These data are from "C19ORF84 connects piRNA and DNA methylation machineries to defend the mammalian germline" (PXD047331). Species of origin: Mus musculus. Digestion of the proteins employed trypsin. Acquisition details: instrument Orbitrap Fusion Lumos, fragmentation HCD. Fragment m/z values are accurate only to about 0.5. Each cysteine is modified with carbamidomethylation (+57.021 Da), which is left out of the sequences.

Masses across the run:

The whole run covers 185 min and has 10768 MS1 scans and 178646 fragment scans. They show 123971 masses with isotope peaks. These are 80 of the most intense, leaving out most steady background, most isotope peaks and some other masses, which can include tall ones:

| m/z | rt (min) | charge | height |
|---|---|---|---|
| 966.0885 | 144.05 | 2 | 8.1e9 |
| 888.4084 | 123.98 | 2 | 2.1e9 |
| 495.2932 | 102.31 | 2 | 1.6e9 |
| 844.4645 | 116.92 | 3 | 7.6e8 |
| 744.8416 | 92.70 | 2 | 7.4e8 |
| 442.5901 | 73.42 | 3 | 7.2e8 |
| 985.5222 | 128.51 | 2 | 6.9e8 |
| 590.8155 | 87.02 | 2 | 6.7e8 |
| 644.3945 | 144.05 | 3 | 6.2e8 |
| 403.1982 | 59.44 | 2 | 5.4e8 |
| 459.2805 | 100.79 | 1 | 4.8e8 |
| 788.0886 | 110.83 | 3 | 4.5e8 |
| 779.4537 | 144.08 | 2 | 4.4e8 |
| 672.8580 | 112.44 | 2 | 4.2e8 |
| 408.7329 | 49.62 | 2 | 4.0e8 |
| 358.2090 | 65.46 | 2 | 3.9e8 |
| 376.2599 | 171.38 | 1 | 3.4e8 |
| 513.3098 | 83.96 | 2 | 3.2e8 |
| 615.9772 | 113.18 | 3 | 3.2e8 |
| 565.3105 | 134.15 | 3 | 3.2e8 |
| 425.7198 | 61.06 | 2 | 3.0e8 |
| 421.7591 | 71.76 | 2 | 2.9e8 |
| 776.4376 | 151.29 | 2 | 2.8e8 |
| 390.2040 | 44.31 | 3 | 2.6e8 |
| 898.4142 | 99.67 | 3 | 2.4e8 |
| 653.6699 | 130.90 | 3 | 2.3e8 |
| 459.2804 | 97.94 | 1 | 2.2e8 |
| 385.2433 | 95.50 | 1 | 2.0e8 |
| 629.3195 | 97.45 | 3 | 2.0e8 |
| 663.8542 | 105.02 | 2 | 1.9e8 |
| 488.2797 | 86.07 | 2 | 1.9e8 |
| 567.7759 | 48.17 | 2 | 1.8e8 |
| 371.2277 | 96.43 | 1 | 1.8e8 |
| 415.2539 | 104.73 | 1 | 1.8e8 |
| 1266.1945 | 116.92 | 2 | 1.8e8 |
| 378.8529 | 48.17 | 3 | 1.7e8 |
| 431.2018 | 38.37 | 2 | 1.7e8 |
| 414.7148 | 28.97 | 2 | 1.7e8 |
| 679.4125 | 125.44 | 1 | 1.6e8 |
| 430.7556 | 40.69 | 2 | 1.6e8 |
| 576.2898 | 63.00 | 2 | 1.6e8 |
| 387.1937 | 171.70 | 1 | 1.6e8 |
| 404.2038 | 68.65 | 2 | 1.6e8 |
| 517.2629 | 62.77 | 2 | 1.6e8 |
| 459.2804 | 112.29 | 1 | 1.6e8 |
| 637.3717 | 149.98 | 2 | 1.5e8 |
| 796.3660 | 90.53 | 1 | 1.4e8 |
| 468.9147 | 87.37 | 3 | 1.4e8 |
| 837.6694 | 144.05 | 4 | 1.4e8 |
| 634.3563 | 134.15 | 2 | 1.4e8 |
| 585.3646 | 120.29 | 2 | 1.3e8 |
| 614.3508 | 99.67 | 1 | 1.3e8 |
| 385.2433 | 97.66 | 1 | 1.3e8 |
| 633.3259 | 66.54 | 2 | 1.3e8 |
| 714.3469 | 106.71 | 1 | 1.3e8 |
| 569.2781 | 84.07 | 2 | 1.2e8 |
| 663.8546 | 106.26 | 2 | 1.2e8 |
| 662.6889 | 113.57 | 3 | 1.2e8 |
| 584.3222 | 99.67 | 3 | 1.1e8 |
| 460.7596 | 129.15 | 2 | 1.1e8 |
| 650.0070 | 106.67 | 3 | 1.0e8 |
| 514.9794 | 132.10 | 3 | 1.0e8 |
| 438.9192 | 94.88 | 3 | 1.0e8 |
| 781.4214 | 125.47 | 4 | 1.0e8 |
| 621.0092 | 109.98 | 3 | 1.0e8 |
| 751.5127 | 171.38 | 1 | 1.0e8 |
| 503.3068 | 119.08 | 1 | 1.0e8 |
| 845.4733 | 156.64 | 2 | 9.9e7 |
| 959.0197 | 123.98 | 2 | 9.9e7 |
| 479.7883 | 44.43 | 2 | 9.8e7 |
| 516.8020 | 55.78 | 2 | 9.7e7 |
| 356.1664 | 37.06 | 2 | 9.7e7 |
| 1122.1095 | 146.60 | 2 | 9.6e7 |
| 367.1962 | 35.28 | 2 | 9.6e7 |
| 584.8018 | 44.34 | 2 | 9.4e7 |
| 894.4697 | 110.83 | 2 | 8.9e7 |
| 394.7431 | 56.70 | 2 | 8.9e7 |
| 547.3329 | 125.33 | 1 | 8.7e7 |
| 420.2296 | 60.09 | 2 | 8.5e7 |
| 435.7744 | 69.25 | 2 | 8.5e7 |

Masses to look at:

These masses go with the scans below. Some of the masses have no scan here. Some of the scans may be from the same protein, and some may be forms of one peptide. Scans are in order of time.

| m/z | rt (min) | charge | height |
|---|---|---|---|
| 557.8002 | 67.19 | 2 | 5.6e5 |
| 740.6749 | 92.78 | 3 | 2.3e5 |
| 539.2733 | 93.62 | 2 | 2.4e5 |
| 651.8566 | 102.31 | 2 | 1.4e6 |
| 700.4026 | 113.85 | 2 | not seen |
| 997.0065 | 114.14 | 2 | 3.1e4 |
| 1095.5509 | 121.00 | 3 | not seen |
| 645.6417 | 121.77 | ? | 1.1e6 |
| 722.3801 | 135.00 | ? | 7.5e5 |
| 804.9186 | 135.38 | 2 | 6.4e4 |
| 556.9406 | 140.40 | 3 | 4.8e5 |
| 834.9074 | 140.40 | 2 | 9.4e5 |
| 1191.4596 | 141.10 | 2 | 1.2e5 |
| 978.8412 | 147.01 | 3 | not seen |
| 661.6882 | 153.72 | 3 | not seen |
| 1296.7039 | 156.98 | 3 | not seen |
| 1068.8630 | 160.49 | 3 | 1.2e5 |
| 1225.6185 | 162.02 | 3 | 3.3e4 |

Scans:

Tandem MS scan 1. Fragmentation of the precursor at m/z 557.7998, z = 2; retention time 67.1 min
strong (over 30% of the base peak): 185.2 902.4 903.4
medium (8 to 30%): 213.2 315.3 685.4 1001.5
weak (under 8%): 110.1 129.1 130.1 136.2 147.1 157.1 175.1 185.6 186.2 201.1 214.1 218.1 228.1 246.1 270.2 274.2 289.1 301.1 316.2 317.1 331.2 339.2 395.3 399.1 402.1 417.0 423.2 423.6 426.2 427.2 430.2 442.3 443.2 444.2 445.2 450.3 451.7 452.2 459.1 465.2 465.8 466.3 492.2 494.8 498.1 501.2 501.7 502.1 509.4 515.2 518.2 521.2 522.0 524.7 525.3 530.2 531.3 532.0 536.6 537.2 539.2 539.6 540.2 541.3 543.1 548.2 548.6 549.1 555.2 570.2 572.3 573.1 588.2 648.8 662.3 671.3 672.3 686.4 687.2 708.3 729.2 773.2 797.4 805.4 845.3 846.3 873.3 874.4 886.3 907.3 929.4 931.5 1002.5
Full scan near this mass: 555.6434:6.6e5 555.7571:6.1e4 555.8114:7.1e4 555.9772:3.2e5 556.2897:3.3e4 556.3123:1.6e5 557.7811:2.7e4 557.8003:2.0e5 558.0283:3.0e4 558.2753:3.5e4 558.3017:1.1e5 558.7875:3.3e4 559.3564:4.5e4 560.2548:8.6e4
Sequence: IVGCLQEPAK [0.99]
Source protein: Steroidogenic factor 1 (Nr5a1, P33242)
Identified fragments: {"y1": 147.1, "y2": 218.1, "y3": 315.3, "y4": 444.2, "y5": 572.3, "y6": 685.4, "y8": 902.4, "y8^2+": 451.7, "y9": 1001.5, "y9^2+": 501.2, "b2": 213.2, "b3": 270.2, "b4": 430.2, "y1-H2O": 129.1, "y4-H2O": 426.2, "b5-H2O": 525.3, "a2": 185.2, "y4 M+1": 445.2, "y6 M+1": 686.4, "y8 M+1": 903.4, "y9 M+1": 1002.5}

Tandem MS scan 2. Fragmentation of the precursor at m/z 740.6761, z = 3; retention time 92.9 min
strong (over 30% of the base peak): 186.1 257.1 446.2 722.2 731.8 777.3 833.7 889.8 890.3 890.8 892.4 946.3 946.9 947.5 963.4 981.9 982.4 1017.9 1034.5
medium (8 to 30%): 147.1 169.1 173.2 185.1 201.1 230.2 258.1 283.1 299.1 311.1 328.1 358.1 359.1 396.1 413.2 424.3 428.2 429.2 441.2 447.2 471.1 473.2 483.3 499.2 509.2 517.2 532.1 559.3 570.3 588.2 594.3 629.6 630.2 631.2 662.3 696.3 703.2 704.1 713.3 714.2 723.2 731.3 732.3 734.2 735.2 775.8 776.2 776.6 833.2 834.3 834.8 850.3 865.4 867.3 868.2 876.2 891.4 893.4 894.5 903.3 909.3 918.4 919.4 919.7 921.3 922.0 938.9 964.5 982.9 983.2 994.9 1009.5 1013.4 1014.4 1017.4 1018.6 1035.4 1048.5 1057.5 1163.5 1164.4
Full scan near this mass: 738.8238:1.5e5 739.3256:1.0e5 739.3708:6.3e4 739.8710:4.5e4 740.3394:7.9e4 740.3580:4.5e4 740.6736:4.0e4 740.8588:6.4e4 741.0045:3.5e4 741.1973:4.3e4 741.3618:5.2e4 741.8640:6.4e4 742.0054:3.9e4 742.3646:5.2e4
Sequence: ANAALLDYTLCHYPHCGDK via the M+1 peak [0.99]
Source protein: Steroidogenic factor 1 (Nr5a1, P33242)
Identified fragments: {"y1": 147.1, "y6": 713.3, "y7": 876.2, "y8": 1013.4, "y12^2+": 775.8, "y13^2+": 833.7, "y14^2+": 889.8, "y15^2+": 946.9, "y16^2+": 981.9, "y17^2+": 1017.9, "b2": 186.1, "b3": 257.1, "b4": 328.1, "b5": 441.2, "b2-NH3": 169.1, "b4-NH3": 311.1}

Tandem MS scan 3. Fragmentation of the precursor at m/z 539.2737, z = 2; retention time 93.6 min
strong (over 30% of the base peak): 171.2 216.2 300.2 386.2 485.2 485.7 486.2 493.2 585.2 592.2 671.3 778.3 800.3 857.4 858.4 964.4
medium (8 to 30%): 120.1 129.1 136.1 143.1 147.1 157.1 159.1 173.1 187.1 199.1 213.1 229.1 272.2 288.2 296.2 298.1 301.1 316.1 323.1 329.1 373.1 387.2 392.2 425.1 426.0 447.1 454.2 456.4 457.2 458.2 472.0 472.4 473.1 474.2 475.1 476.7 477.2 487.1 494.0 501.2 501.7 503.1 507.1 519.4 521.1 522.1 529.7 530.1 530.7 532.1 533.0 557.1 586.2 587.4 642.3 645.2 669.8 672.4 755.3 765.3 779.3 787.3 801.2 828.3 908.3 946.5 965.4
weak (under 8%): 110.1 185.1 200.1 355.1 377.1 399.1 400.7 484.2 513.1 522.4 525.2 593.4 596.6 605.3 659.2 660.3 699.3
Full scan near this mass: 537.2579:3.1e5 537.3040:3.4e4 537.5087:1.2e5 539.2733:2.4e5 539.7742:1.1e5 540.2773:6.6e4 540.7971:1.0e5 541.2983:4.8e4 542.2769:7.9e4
Sequence: LGVESWCVK [0.35]; alternatively IGSNNVNTMK [0.10]; alternatively something unlisted [0.55]
The evidence is split between these peptides.
Identified fragments for the leading candidate: {"y1": 147.1, "y4": 592.2, "y7^2+": 454.2, "y8": 964.4, "b2": 171.2, "b4": 399.1, "b5": 486.2, "y1-H2O": 129.1, "y2-NH3": 229.1, "y8-H2O": 946.5, "a2": 143.1, "imm. W": 159.1, "b5 M+1": 487.1, "y4 M+1": 593.4, "y8 M+1": 965.4}

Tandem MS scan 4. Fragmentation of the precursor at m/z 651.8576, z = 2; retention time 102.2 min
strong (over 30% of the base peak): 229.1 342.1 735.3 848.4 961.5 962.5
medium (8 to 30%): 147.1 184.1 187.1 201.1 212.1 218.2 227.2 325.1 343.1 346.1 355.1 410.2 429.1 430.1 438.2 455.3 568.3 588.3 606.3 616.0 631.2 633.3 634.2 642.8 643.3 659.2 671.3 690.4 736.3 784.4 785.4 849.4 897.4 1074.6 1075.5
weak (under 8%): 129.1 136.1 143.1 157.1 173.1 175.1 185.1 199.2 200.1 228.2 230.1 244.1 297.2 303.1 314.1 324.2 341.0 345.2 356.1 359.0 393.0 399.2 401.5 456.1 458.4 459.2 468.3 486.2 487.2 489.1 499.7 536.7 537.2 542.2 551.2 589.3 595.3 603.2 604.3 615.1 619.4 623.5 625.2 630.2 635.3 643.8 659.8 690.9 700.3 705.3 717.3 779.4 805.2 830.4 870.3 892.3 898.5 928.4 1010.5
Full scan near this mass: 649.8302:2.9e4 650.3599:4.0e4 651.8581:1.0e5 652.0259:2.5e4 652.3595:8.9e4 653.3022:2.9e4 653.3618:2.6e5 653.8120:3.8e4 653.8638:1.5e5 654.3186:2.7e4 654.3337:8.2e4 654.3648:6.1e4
Sequence: NNLLIEM(+15.99)LQAK [0.99]
Source protein: Steroidogenic factor 1 (Nr5a1, P33242)
Identified fragments: {"y1": 147.1, "y2": 218.2, "y3": 346.1, "y4": 459.2, "y5": 606.3, "y6": 735.3, "y7": 848.4, "y8": 961.5, "y9": 1074.6, "b2": 229.1, "b3": 342.1, "b4": 455.3, "b5": 568.3, "y1-H2O": 129.1, "y5-H2O": 588.3, "y6-H2O": 717.3, "y7-H2O": 830.4, "b2-NH3": 212.1, "b3-H2O": 324.2, "b3-NH3": 325.1, "b4-NH3": 438.2, "b5-NH3": 551.2, "a3": 314.1, "a2 or y2-NH3": 201.1, "prec-H2O^2+": 642.8, "b4 M+1": 456.1, "y6 M+1": 736.3, "y7 M+1": 849.4, "y8 M+1": 962.5, "y9 M+1": 1075.5}

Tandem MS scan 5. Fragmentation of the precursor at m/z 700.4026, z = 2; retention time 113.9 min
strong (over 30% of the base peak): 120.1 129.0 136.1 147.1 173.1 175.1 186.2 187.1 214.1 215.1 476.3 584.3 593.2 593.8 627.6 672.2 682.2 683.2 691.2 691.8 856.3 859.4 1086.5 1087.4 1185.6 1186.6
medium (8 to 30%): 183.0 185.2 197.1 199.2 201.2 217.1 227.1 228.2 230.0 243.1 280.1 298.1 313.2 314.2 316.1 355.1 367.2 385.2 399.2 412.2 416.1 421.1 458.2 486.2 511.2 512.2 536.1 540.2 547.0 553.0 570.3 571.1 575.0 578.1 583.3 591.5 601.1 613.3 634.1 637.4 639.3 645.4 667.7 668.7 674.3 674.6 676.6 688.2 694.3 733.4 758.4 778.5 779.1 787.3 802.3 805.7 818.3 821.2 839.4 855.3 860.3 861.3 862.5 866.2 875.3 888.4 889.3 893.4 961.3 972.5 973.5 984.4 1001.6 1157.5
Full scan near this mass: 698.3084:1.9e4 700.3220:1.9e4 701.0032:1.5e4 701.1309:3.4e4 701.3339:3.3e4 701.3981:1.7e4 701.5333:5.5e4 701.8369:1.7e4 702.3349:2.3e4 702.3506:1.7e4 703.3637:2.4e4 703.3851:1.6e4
Sequence: NVVNLGNLVIESK via the M+1 peak [0.90]
Identified fragments: {"y1": 147.1, "y4": 476.3, "y7": 802.3, "y8": 859.4, "y9": 972.5, "y10": 1086.5, "y11": 1185.6, "y11^2+": 593.2, "b2": 214.1, "b3": 313.2, "b5": 540.2, "y1-H2O": 129.0, "y2-NH3": 217.1, "b2-NH3": 197.1, "b7-NH3": 694.3, "a2": 186.2, "a4": 399.2, "a5": 512.2, "y8 M+1": 860.3, "y9 M+1": 973.5, "y11 M+1": 1186.6}

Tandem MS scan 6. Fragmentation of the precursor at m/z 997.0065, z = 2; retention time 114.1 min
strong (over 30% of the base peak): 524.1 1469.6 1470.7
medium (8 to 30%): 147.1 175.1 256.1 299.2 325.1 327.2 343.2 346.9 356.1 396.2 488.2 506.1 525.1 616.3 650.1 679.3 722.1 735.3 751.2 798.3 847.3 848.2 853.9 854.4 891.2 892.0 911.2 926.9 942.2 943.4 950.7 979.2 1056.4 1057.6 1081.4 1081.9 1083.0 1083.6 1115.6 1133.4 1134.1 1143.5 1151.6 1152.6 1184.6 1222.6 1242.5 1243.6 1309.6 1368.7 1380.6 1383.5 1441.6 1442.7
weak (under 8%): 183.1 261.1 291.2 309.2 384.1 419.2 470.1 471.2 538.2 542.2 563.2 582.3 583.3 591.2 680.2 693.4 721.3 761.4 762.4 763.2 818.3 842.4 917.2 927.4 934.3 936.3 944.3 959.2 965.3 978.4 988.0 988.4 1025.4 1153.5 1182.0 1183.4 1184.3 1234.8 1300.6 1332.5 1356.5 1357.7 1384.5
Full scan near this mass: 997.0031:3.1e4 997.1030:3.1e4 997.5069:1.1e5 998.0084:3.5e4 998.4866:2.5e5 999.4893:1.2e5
Sequence: AERPQPYTLSVGGLPASSY [0.99]
Source protein: Laminin subunit alpha-5 (Lama5, Q61001)
Identified fragments: {"y3": 356.1, "y5": 524.1, "y8": 751.2, "y12": 1151.6, "b5": 582.3, "b6": 679.3, "b7": 842.4, "b8": 943.4, "b9": 1056.4, "b10": 1143.5, "b11": 1242.5, "b13": 1356.5, "b14": 1469.6, "b14^2+": 735.3, "y5-H2O": 506.1, "b2-H2O": 183.1, "a14": 1441.6, "prec-H2O^2+": 988.0, "y5 M+1": 525.1, "b6 M+1": 680.2, "y12 M+1": 1152.6, "b11 M+1": 1243.6, "b13 M+1": 1357.7, "b14 M+1": 1470.7}

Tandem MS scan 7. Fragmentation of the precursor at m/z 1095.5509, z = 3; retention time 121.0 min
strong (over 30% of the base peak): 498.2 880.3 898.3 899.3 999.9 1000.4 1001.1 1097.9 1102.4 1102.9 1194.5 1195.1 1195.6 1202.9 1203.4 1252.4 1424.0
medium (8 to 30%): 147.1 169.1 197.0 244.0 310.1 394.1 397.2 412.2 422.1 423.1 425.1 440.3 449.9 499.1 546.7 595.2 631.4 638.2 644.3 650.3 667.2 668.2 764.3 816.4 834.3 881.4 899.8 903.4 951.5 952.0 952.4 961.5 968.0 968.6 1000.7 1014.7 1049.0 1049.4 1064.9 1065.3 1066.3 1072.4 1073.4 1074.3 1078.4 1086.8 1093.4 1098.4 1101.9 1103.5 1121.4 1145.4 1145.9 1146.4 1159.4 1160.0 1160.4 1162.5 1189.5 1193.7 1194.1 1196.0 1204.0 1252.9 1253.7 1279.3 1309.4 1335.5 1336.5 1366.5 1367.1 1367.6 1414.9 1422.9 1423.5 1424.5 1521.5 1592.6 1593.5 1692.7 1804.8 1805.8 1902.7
Sequence: LETGPPM(+15.99)GVPPPPPPPPDYM(+15.99)LPPSLHAPEPK [0.90]
Source protein: Steroidogenic factor 1 (Nr5a1, P33242)
Identified fragments: {"y1": 147.1, "y2": 244.0, "y10": 1072.4, "y16": 1804.8, "y16^2+": 903.4, "y17^2+": 951.5, "y18^2+": 1000.4, "y19^2+": 1049.0, "y21^2+": 1145.9, "y21^3+": 764.3, "y22^2+": 1194.5, "b5": 498.2, "b6": 595.2, "b9": 898.3, "b12": 1189.5, "b29^2+": 1521.5, "b9-H2O": 880.3, "b19-H2O^2+": 968.0, "b21-H2O^2+": 1097.9, "b23-H2O^2+": 1195.1, "y18^3+ or y12^2+": 667.2, "b5 M+1": 499.1, "b9 M+1": 899.3, "y10 M+1": 1073.4, "y16 M+1": 1805.8}

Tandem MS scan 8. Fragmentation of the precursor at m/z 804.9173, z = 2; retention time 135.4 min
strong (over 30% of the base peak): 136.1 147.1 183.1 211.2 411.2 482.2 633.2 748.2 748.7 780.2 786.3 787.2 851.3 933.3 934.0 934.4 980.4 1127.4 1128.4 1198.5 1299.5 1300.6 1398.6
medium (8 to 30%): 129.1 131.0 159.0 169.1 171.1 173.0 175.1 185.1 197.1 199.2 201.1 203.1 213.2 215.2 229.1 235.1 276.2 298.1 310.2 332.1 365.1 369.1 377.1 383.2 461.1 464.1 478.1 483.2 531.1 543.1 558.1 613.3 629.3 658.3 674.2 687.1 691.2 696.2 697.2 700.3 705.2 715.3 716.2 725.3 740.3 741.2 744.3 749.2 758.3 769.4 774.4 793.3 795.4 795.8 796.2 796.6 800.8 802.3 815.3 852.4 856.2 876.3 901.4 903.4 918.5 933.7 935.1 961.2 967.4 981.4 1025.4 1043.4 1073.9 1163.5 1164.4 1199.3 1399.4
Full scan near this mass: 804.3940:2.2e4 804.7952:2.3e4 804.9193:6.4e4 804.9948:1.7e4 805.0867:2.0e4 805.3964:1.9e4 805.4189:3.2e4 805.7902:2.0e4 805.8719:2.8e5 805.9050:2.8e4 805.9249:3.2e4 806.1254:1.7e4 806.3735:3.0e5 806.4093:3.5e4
Sequence: LPVTAFEAFDLETR [0.99]
Source protein: Kelch domain-containing protein 8B (Klhdc8b, Q9D2D9)
Identified fragments: {"y1": 175.1, "y2": 276.2, "y5": 633.2, "y6": 780.2, "y7": 851.3, "y8": 980.4, "y9": 1127.4, "y10": 1198.5, "y11": 1299.5, "y12": 1398.6, "y13^2+": 748.7, "b2": 211.2, "b3": 310.2, "b4": 411.2, "b5": 482.2, "b6": 629.3, "b7": 758.3, "b5-H2O": 464.1, "b7-H2O": 740.3, "a2": 183.1, "a4": 383.2, "prec-H2O^2+": 795.8, "y7 M+1": 852.4, "y8 M+1": 981.4, "y9 M+1": 1128.4, "y11 M+1": 1300.6, "y12 M+1": 1399.4}

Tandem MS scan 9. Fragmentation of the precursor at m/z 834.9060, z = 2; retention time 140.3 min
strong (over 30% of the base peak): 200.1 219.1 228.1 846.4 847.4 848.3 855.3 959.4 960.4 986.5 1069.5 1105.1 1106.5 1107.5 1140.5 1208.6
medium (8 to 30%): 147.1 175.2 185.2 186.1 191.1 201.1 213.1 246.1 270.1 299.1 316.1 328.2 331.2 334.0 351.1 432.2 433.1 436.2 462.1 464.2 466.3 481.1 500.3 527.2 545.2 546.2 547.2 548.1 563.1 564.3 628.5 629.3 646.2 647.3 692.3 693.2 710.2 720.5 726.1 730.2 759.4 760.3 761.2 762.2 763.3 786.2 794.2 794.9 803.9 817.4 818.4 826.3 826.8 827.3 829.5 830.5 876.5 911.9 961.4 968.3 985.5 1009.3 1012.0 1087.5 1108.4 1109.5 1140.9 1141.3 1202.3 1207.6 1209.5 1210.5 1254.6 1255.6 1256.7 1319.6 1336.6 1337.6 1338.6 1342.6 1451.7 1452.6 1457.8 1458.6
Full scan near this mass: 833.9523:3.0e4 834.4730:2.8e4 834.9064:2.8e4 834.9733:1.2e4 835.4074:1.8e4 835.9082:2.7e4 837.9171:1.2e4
Sequence: M(+15.99)ADQTFISIVDWAR [0.99]
Source protein: Steroidogenic factor 1 (Nr5a1, P33242)
Identified fragments: {"y1": 175.2, "y2": 246.1, "y3": 432.2, "y4": 547.2, "y5": 646.2, "y6": 759.4, "y7": 846.4, "y8": 959.4, "y9": 1106.5, "y10": 1207.6, "b2": 219.1, "b3": 334.0, "b4": 462.1, "b5": 563.1, "b6": 710.2, "y2-H2O": 228.1, "b3-H2O": 316.1}

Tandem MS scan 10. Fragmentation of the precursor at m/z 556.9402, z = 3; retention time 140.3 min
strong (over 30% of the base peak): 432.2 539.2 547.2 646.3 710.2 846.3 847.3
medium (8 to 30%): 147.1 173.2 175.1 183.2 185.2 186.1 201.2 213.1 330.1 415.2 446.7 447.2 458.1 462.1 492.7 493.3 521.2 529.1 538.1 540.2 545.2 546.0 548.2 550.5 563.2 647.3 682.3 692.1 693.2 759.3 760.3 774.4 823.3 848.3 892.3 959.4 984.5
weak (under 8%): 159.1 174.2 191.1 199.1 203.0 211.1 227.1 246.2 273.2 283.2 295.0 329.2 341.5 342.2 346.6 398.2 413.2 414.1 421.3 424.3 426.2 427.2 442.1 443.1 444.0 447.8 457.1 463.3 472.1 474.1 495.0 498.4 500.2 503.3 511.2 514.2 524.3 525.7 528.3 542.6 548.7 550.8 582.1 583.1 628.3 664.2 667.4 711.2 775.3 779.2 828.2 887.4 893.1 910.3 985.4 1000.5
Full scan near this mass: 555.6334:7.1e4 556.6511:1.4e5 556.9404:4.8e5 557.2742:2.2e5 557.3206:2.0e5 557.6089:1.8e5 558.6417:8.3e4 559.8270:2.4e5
The same neutral mass as scan 9, at another charge and at about the same time. Recurring here: that scan's y1, y2, y3, y4, y5, y6, y7 and y8.
Sequence: M(+15.99)ADQTFISIVDWAR [0.99]
Source protein: Steroidogenic factor 1 (Nr5a1, P33242)
Identified fragments: {"y1": 175.1, "y2": 246.2, "y3": 432.2, "y4": 547.2, "y5": 646.3, "y6": 759.3, "y7": 846.3, "y8": 959.4, "b4": 462.1, "b5": 563.2, "b6": 710.2, "b7": 823.3, "b8": 910.3, "y3-H2O": 414.1, "y4-H2O": 529.1, "b4-H2O": 444.0, "b6-H2O": 692.1, "b8-H2O^2+": 446.7, "a2": 191.1, "imm. W": 159.1, "y4 M+1": 548.2, "y5 M+1": 647.3, "b6 M+1": 711.2, "y6 M+1": 760.3, "y7 M+1": 847.3}

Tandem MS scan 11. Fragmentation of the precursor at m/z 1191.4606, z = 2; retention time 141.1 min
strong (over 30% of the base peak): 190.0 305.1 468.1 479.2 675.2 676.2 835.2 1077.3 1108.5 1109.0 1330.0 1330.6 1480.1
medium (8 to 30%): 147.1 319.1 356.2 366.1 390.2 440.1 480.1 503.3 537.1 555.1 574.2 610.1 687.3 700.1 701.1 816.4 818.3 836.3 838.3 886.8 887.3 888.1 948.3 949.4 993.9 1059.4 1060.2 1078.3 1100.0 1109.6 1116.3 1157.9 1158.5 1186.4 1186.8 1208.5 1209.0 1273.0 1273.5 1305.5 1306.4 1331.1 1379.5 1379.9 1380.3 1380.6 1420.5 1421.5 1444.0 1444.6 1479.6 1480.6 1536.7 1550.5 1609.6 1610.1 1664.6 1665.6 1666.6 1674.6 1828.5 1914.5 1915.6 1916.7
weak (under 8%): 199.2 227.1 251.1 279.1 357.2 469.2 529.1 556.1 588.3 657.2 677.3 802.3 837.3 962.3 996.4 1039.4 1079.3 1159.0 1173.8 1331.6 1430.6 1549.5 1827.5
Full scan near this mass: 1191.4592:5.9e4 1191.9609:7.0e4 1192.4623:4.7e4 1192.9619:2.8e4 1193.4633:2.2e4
Sequence: (+42.01)-M(+15.99)DYSYDEDLDELCPVCGDK [0.99]
Source protein: Steroidogenic factor 1 (Nr5a1, P33242)
Identified fragments: {"y1": 147.1, "y3": 319.1, "y4": 479.2, "y6": 675.2, "y7": 835.2, "y8": 948.3, "y11": 1305.5, "y12": 1420.5, "y13": 1549.5, "y14": 1664.6, "y17^2+": 1039.4, "b1": 190.0, "b2": 305.1, "b3": 468.1, "b4": 555.1, "b7": 962.3, "b8": 1077.3, "y6-H2O": 657.2, "y7-NH3": 818.3, "b4-H2O": 537.1, "a3": 440.1, "y9-H2O or b8-H2O": 1059.4, "b3 M+1": 469.2, "y4 M+1": 480.1, "b4 M+1": 556.1, "y6 M+1": 676.2, "y7 M+1": 836.3, "y8 M+1": 949.4, "b8 M+1": 1078.3, "y11 M+1": 1306.4, "y12 M+1": 1421.5, "y14 M+1": 1665.6}

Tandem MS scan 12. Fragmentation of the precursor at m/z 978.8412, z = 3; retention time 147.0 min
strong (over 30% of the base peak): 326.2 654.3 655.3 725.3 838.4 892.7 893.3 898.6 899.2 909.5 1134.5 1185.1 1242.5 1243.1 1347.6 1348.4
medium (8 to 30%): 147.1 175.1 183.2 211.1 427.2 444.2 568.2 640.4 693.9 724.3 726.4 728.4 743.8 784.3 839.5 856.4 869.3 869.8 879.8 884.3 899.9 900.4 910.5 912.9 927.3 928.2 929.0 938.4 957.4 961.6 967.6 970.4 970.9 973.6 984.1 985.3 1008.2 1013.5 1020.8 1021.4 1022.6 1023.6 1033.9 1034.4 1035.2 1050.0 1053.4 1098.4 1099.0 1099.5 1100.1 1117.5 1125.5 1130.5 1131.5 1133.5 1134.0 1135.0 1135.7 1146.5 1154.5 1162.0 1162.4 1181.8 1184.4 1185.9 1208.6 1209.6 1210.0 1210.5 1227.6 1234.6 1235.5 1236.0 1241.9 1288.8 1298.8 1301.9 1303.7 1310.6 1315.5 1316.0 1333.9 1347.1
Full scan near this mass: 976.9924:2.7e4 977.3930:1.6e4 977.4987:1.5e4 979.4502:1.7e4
Sequence: AGLPLDTAETLDM(+15.99)GSHTWLALAPLPTAR [0.99]
Source protein: Kelch domain-containing protein 8B (Klhdc8b, Q9D2D9)
Identified fragments: {"y1": 175.1, "y4": 444.2, "y6": 654.3, "y7": 725.3, "y8": 838.4, "y9": 909.5, "y10": 1022.6, "y11": 1208.6, "y16^2+": 869.8, "y19^2+": 1033.9, "y20^2+": 1098.4, "y21^2+": 1134.5, "y23^2+": 1242.5, "y24^2+": 1298.8, "y25^2+": 1347.6, "y25^3+": 898.6, "b19^2+": 1013.5, "y4-NH3": 427.2, "y6 M+1": 655.3, "y8 M+1": 839.5, "y10 M+1": 1023.6, "y11 M+1": 1209.6}

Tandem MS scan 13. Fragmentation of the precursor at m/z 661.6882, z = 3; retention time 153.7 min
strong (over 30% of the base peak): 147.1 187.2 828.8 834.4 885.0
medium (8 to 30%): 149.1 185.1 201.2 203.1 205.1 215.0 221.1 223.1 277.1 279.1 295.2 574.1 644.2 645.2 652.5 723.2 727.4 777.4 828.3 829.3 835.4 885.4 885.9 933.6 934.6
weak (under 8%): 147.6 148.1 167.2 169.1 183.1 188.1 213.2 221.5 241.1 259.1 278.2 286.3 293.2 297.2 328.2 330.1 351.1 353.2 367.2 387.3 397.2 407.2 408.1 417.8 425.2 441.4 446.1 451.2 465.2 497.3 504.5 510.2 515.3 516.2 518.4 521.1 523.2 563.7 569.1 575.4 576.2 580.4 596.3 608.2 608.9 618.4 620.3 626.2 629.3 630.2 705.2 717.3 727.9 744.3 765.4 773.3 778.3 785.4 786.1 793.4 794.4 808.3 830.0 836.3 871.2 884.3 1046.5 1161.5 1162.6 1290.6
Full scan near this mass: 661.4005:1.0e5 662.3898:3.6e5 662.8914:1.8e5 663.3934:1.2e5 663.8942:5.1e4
Sequence: DVISDYEDLVGPLHGLLK [0.99]
Source protein: Protein NYNRIN (Nynrin, Q5DTZ0)
Identified fragments: {"y1": 147.1, "y8": 834.4, "y9": 933.6, "y10": 1046.5, "y11": 1161.5, "y12": 1290.6, "y13^2+": 727.4, "y15^2+": 828.8, "y16^2+": 885.0, "b2": 215.0, "b3": 328.2, "b12^2+": 652.5, "b4-H2O": 397.2, "a2": 187.2, "y7 or b14^2+": 777.4, "y8 M+1": 835.4}

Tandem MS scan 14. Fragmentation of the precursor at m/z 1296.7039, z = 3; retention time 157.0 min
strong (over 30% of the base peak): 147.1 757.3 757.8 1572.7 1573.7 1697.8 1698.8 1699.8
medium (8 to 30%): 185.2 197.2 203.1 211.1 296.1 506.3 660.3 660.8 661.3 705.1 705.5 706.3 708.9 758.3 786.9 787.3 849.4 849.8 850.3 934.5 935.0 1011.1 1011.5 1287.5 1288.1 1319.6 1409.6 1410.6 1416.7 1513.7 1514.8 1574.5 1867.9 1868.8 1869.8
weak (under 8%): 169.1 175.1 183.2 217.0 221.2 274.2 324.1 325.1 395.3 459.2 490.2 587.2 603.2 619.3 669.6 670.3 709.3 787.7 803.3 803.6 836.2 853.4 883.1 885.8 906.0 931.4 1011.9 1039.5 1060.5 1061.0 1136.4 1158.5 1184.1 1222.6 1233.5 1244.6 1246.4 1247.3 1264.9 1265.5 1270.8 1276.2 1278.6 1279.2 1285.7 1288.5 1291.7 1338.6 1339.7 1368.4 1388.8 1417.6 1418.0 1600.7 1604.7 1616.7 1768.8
Sequence: LTHVEPQDFSLAAYPVVPLIPSPPPPPLGTSPSLTPR [0.90]
Source protein: Zinc finger protein 48 (Znf48, Q3US17)
Identified fragments: {"y1": 175.1, "y6": 670.3, "y7": 757.3, "y12": 1222.6, "y13": 1319.6, "y13^2+": 660.3, "y14": 1416.7, "y14^2+": 708.9, "y15": 1513.7, "y15^2+": 757.8, "y17": 1697.8, "y17^2+": 849.4, "y18^2+": 906.0, "y20^2+": 1011.1, "y21^2+": 1060.5, "b12": 1338.6, "b13": 1409.6, "b13^2+": 705.5, "b14": 1572.7, "b14^2+": 786.9, "b17": 1867.9, "b17^2+": 934.5, "a3": 324.1, "b13 M+1": 1410.6, "y14 M+1": 1417.6, "y15 M+1": 1514.8, "b14 M+1": 1573.7, "y17 M+1": 1698.8}

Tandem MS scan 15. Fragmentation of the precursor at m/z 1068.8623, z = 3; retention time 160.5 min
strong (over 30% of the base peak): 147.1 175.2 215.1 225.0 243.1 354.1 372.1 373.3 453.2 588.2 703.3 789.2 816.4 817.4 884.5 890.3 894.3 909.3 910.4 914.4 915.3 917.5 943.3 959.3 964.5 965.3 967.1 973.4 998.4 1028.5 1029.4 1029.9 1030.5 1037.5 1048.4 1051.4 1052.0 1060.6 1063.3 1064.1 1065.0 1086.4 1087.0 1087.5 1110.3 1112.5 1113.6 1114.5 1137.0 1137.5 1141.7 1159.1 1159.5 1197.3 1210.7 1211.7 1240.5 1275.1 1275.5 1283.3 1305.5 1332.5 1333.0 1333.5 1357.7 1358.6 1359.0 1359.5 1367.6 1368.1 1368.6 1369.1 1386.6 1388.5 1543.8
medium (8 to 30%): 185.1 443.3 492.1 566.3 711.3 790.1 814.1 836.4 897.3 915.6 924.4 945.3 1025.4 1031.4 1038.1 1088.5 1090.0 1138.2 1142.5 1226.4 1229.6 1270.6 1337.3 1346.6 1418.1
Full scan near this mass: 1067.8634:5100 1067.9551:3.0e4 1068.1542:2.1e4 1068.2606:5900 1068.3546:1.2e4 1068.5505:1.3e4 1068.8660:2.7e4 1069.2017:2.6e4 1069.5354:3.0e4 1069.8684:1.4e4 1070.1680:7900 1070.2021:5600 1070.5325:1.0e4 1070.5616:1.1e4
Sequence: ELEVADQM(+15.99)TLLQNCWSELLVLDHIYR [0.99]
Source protein: Steroidogenic factor 1 (Nr5a1, P33242)
Identified fragments: {"y1": 175.2, "y4": 588.2, "y5": 703.3, "y6": 816.4, "y8": 1028.5, "y9": 1141.7, "y10": 1270.6, "y11": 1357.7, "y12": 1543.8, "y14^2+": 909.3, "y15^2+": 973.4, "y16^2+": 1029.9, "y17^2+": 1086.4, "y18^2+": 1137.5, "y19^2+": 1210.7, "y20^2+": 1275.1, "y21^2+": 1332.5, "y22^2+": 1368.1, "y23^3+": 945.3, "b2": 243.1, "b3": 372.1, "b15^2+": 924.4, "y7-H2O": 897.3, "a2": 215.1, "a4": 443.3, "y8 M+1": 1029.4, "y9 M+1": 1142.5}

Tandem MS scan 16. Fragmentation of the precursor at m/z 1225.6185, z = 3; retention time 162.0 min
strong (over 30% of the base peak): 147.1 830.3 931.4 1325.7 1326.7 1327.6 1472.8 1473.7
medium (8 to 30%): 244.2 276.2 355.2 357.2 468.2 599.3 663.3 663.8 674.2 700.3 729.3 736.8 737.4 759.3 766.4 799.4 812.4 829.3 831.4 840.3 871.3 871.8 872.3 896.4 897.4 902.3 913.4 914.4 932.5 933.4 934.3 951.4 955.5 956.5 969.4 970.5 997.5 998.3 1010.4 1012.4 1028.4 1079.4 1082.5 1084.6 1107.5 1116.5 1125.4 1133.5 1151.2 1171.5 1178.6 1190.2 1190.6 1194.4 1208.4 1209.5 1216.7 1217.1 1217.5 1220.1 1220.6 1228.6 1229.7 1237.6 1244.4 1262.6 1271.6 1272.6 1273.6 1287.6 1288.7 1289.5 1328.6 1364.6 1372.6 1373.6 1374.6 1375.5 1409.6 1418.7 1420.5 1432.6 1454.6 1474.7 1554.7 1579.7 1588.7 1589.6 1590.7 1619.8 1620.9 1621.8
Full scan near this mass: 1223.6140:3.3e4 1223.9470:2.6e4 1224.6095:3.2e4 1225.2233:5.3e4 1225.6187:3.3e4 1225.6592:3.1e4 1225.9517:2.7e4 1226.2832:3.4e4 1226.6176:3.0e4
Sequence: TPTQM(+15.99)VGVTPCVSGPLEDGLFFPGSEGVVTLELPK [0.99]
Source protein: Laminin subunit alpha-5 (Lama5, Q61001)
Identified fragments: {"y1": 147.1, "y3": 357.2, "y5": 599.3, "y6": 700.3, "y7": 799.4, "y9": 955.5, "y10": 1084.6, "y12": 1228.6, "y13": 1325.7, "y14": 1472.8, "y15": 1619.8, "y22^2+": 1151.2, "b6": 674.2, "b8": 830.3, "b9": 931.4, "b12": 1287.6, "b13": 1374.6, "y4-H2O": 468.2, "b8-H2O": 812.4, "b9-H2O": 913.4, "b10-H2O": 1010.4, "b11-NH3": 1171.5, "b10 or b20^2+": 1028.4, "b8 M+1": 831.4, "b9 M+1": 932.5, "y9 M+1": 956.5, "y12 M+1": 1229.7, "b12 M+1": 1288.7, "y13 M+1": 1326.7, "b13 M+1": 1375.5}

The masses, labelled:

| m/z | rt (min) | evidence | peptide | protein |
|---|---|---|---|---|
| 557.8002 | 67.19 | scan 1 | IVGCLQEPAK | Nr5a1 |
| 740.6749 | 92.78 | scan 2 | ANAALLDYTLCHYPHCGDK via the M+1 peak | Nr5a1 |
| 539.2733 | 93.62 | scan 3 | LGVESWCVK (only a guess) | - |
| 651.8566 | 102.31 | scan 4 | NNLLIEM(+15.99)LQAK | Nr5a1 |
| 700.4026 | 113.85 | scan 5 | NVVNLGNLVIESK via the M+1 peak | - |
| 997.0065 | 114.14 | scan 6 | AERPQPYTLSVGGLPASSY | Lama5 |
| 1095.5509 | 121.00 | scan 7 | LETGPPM(+15.99)GVPPPPPPPPDYM(+15.99)LPPSLHAPEPK | Nr5a1 |
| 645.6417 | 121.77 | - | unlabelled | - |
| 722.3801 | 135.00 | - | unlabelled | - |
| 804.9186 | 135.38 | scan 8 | LPVTAFEAFDLETR | Klhdc8b |
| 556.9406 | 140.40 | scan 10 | M(+15.99)ADQTFISIVDWAR | Nr5a1 |
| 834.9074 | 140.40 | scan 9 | M(+15.99)ADQTFISIVDWAR | Nr5a1 |
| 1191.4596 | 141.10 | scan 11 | (+42.01)-M(+15.99)DYSYDEDLDELCPVCGDK | Nr5a1 |
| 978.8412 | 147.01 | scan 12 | AGLPLDTAETLDM(+15.99)GSHTWLALAPLPTAR | Klhdc8b |
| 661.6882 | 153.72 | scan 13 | DVISDYEDLVGPLHGLLK | Nynrin |
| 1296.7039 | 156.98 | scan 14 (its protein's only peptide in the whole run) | LTHVEPQDFSLAAYPVVPLIPSPPPPPLGTSPSLTPR | Znf48 (rests on one peptide) |
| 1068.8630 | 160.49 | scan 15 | ELEVADQM(+15.99)TLLQNCWSELLVLDHIYR | Nr5a1 |
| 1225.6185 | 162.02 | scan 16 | TPTQM(+15.99)VGVTPCVSGPLEDGLFFPGSEGVVTLELPK | Lama5 |

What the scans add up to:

- Scans 1, 2, 4, 7, 9, 10, 11 and 15: 7 peptides of Steroidogenic factor 1 (Nr5a1, P33242). These scans cover residues 1-19, 120-150, 245-254, 269-282, 289-314, 398-416 and 450-460 of its 462 residues.
- Scans 6 and 16: 2 peptides of Laminin subunit alpha-5 (Lama5, Q61001). These scans cover residues 3457-3475 and 3501-3535 of its 3718 residues.
- Scans 8 and 12: 2 peptides of Kelch domain-containing protein 8B (Klhdc8b, Q9D2D9). These scans cover residues 42-69 and 187-200 of its 354 residues.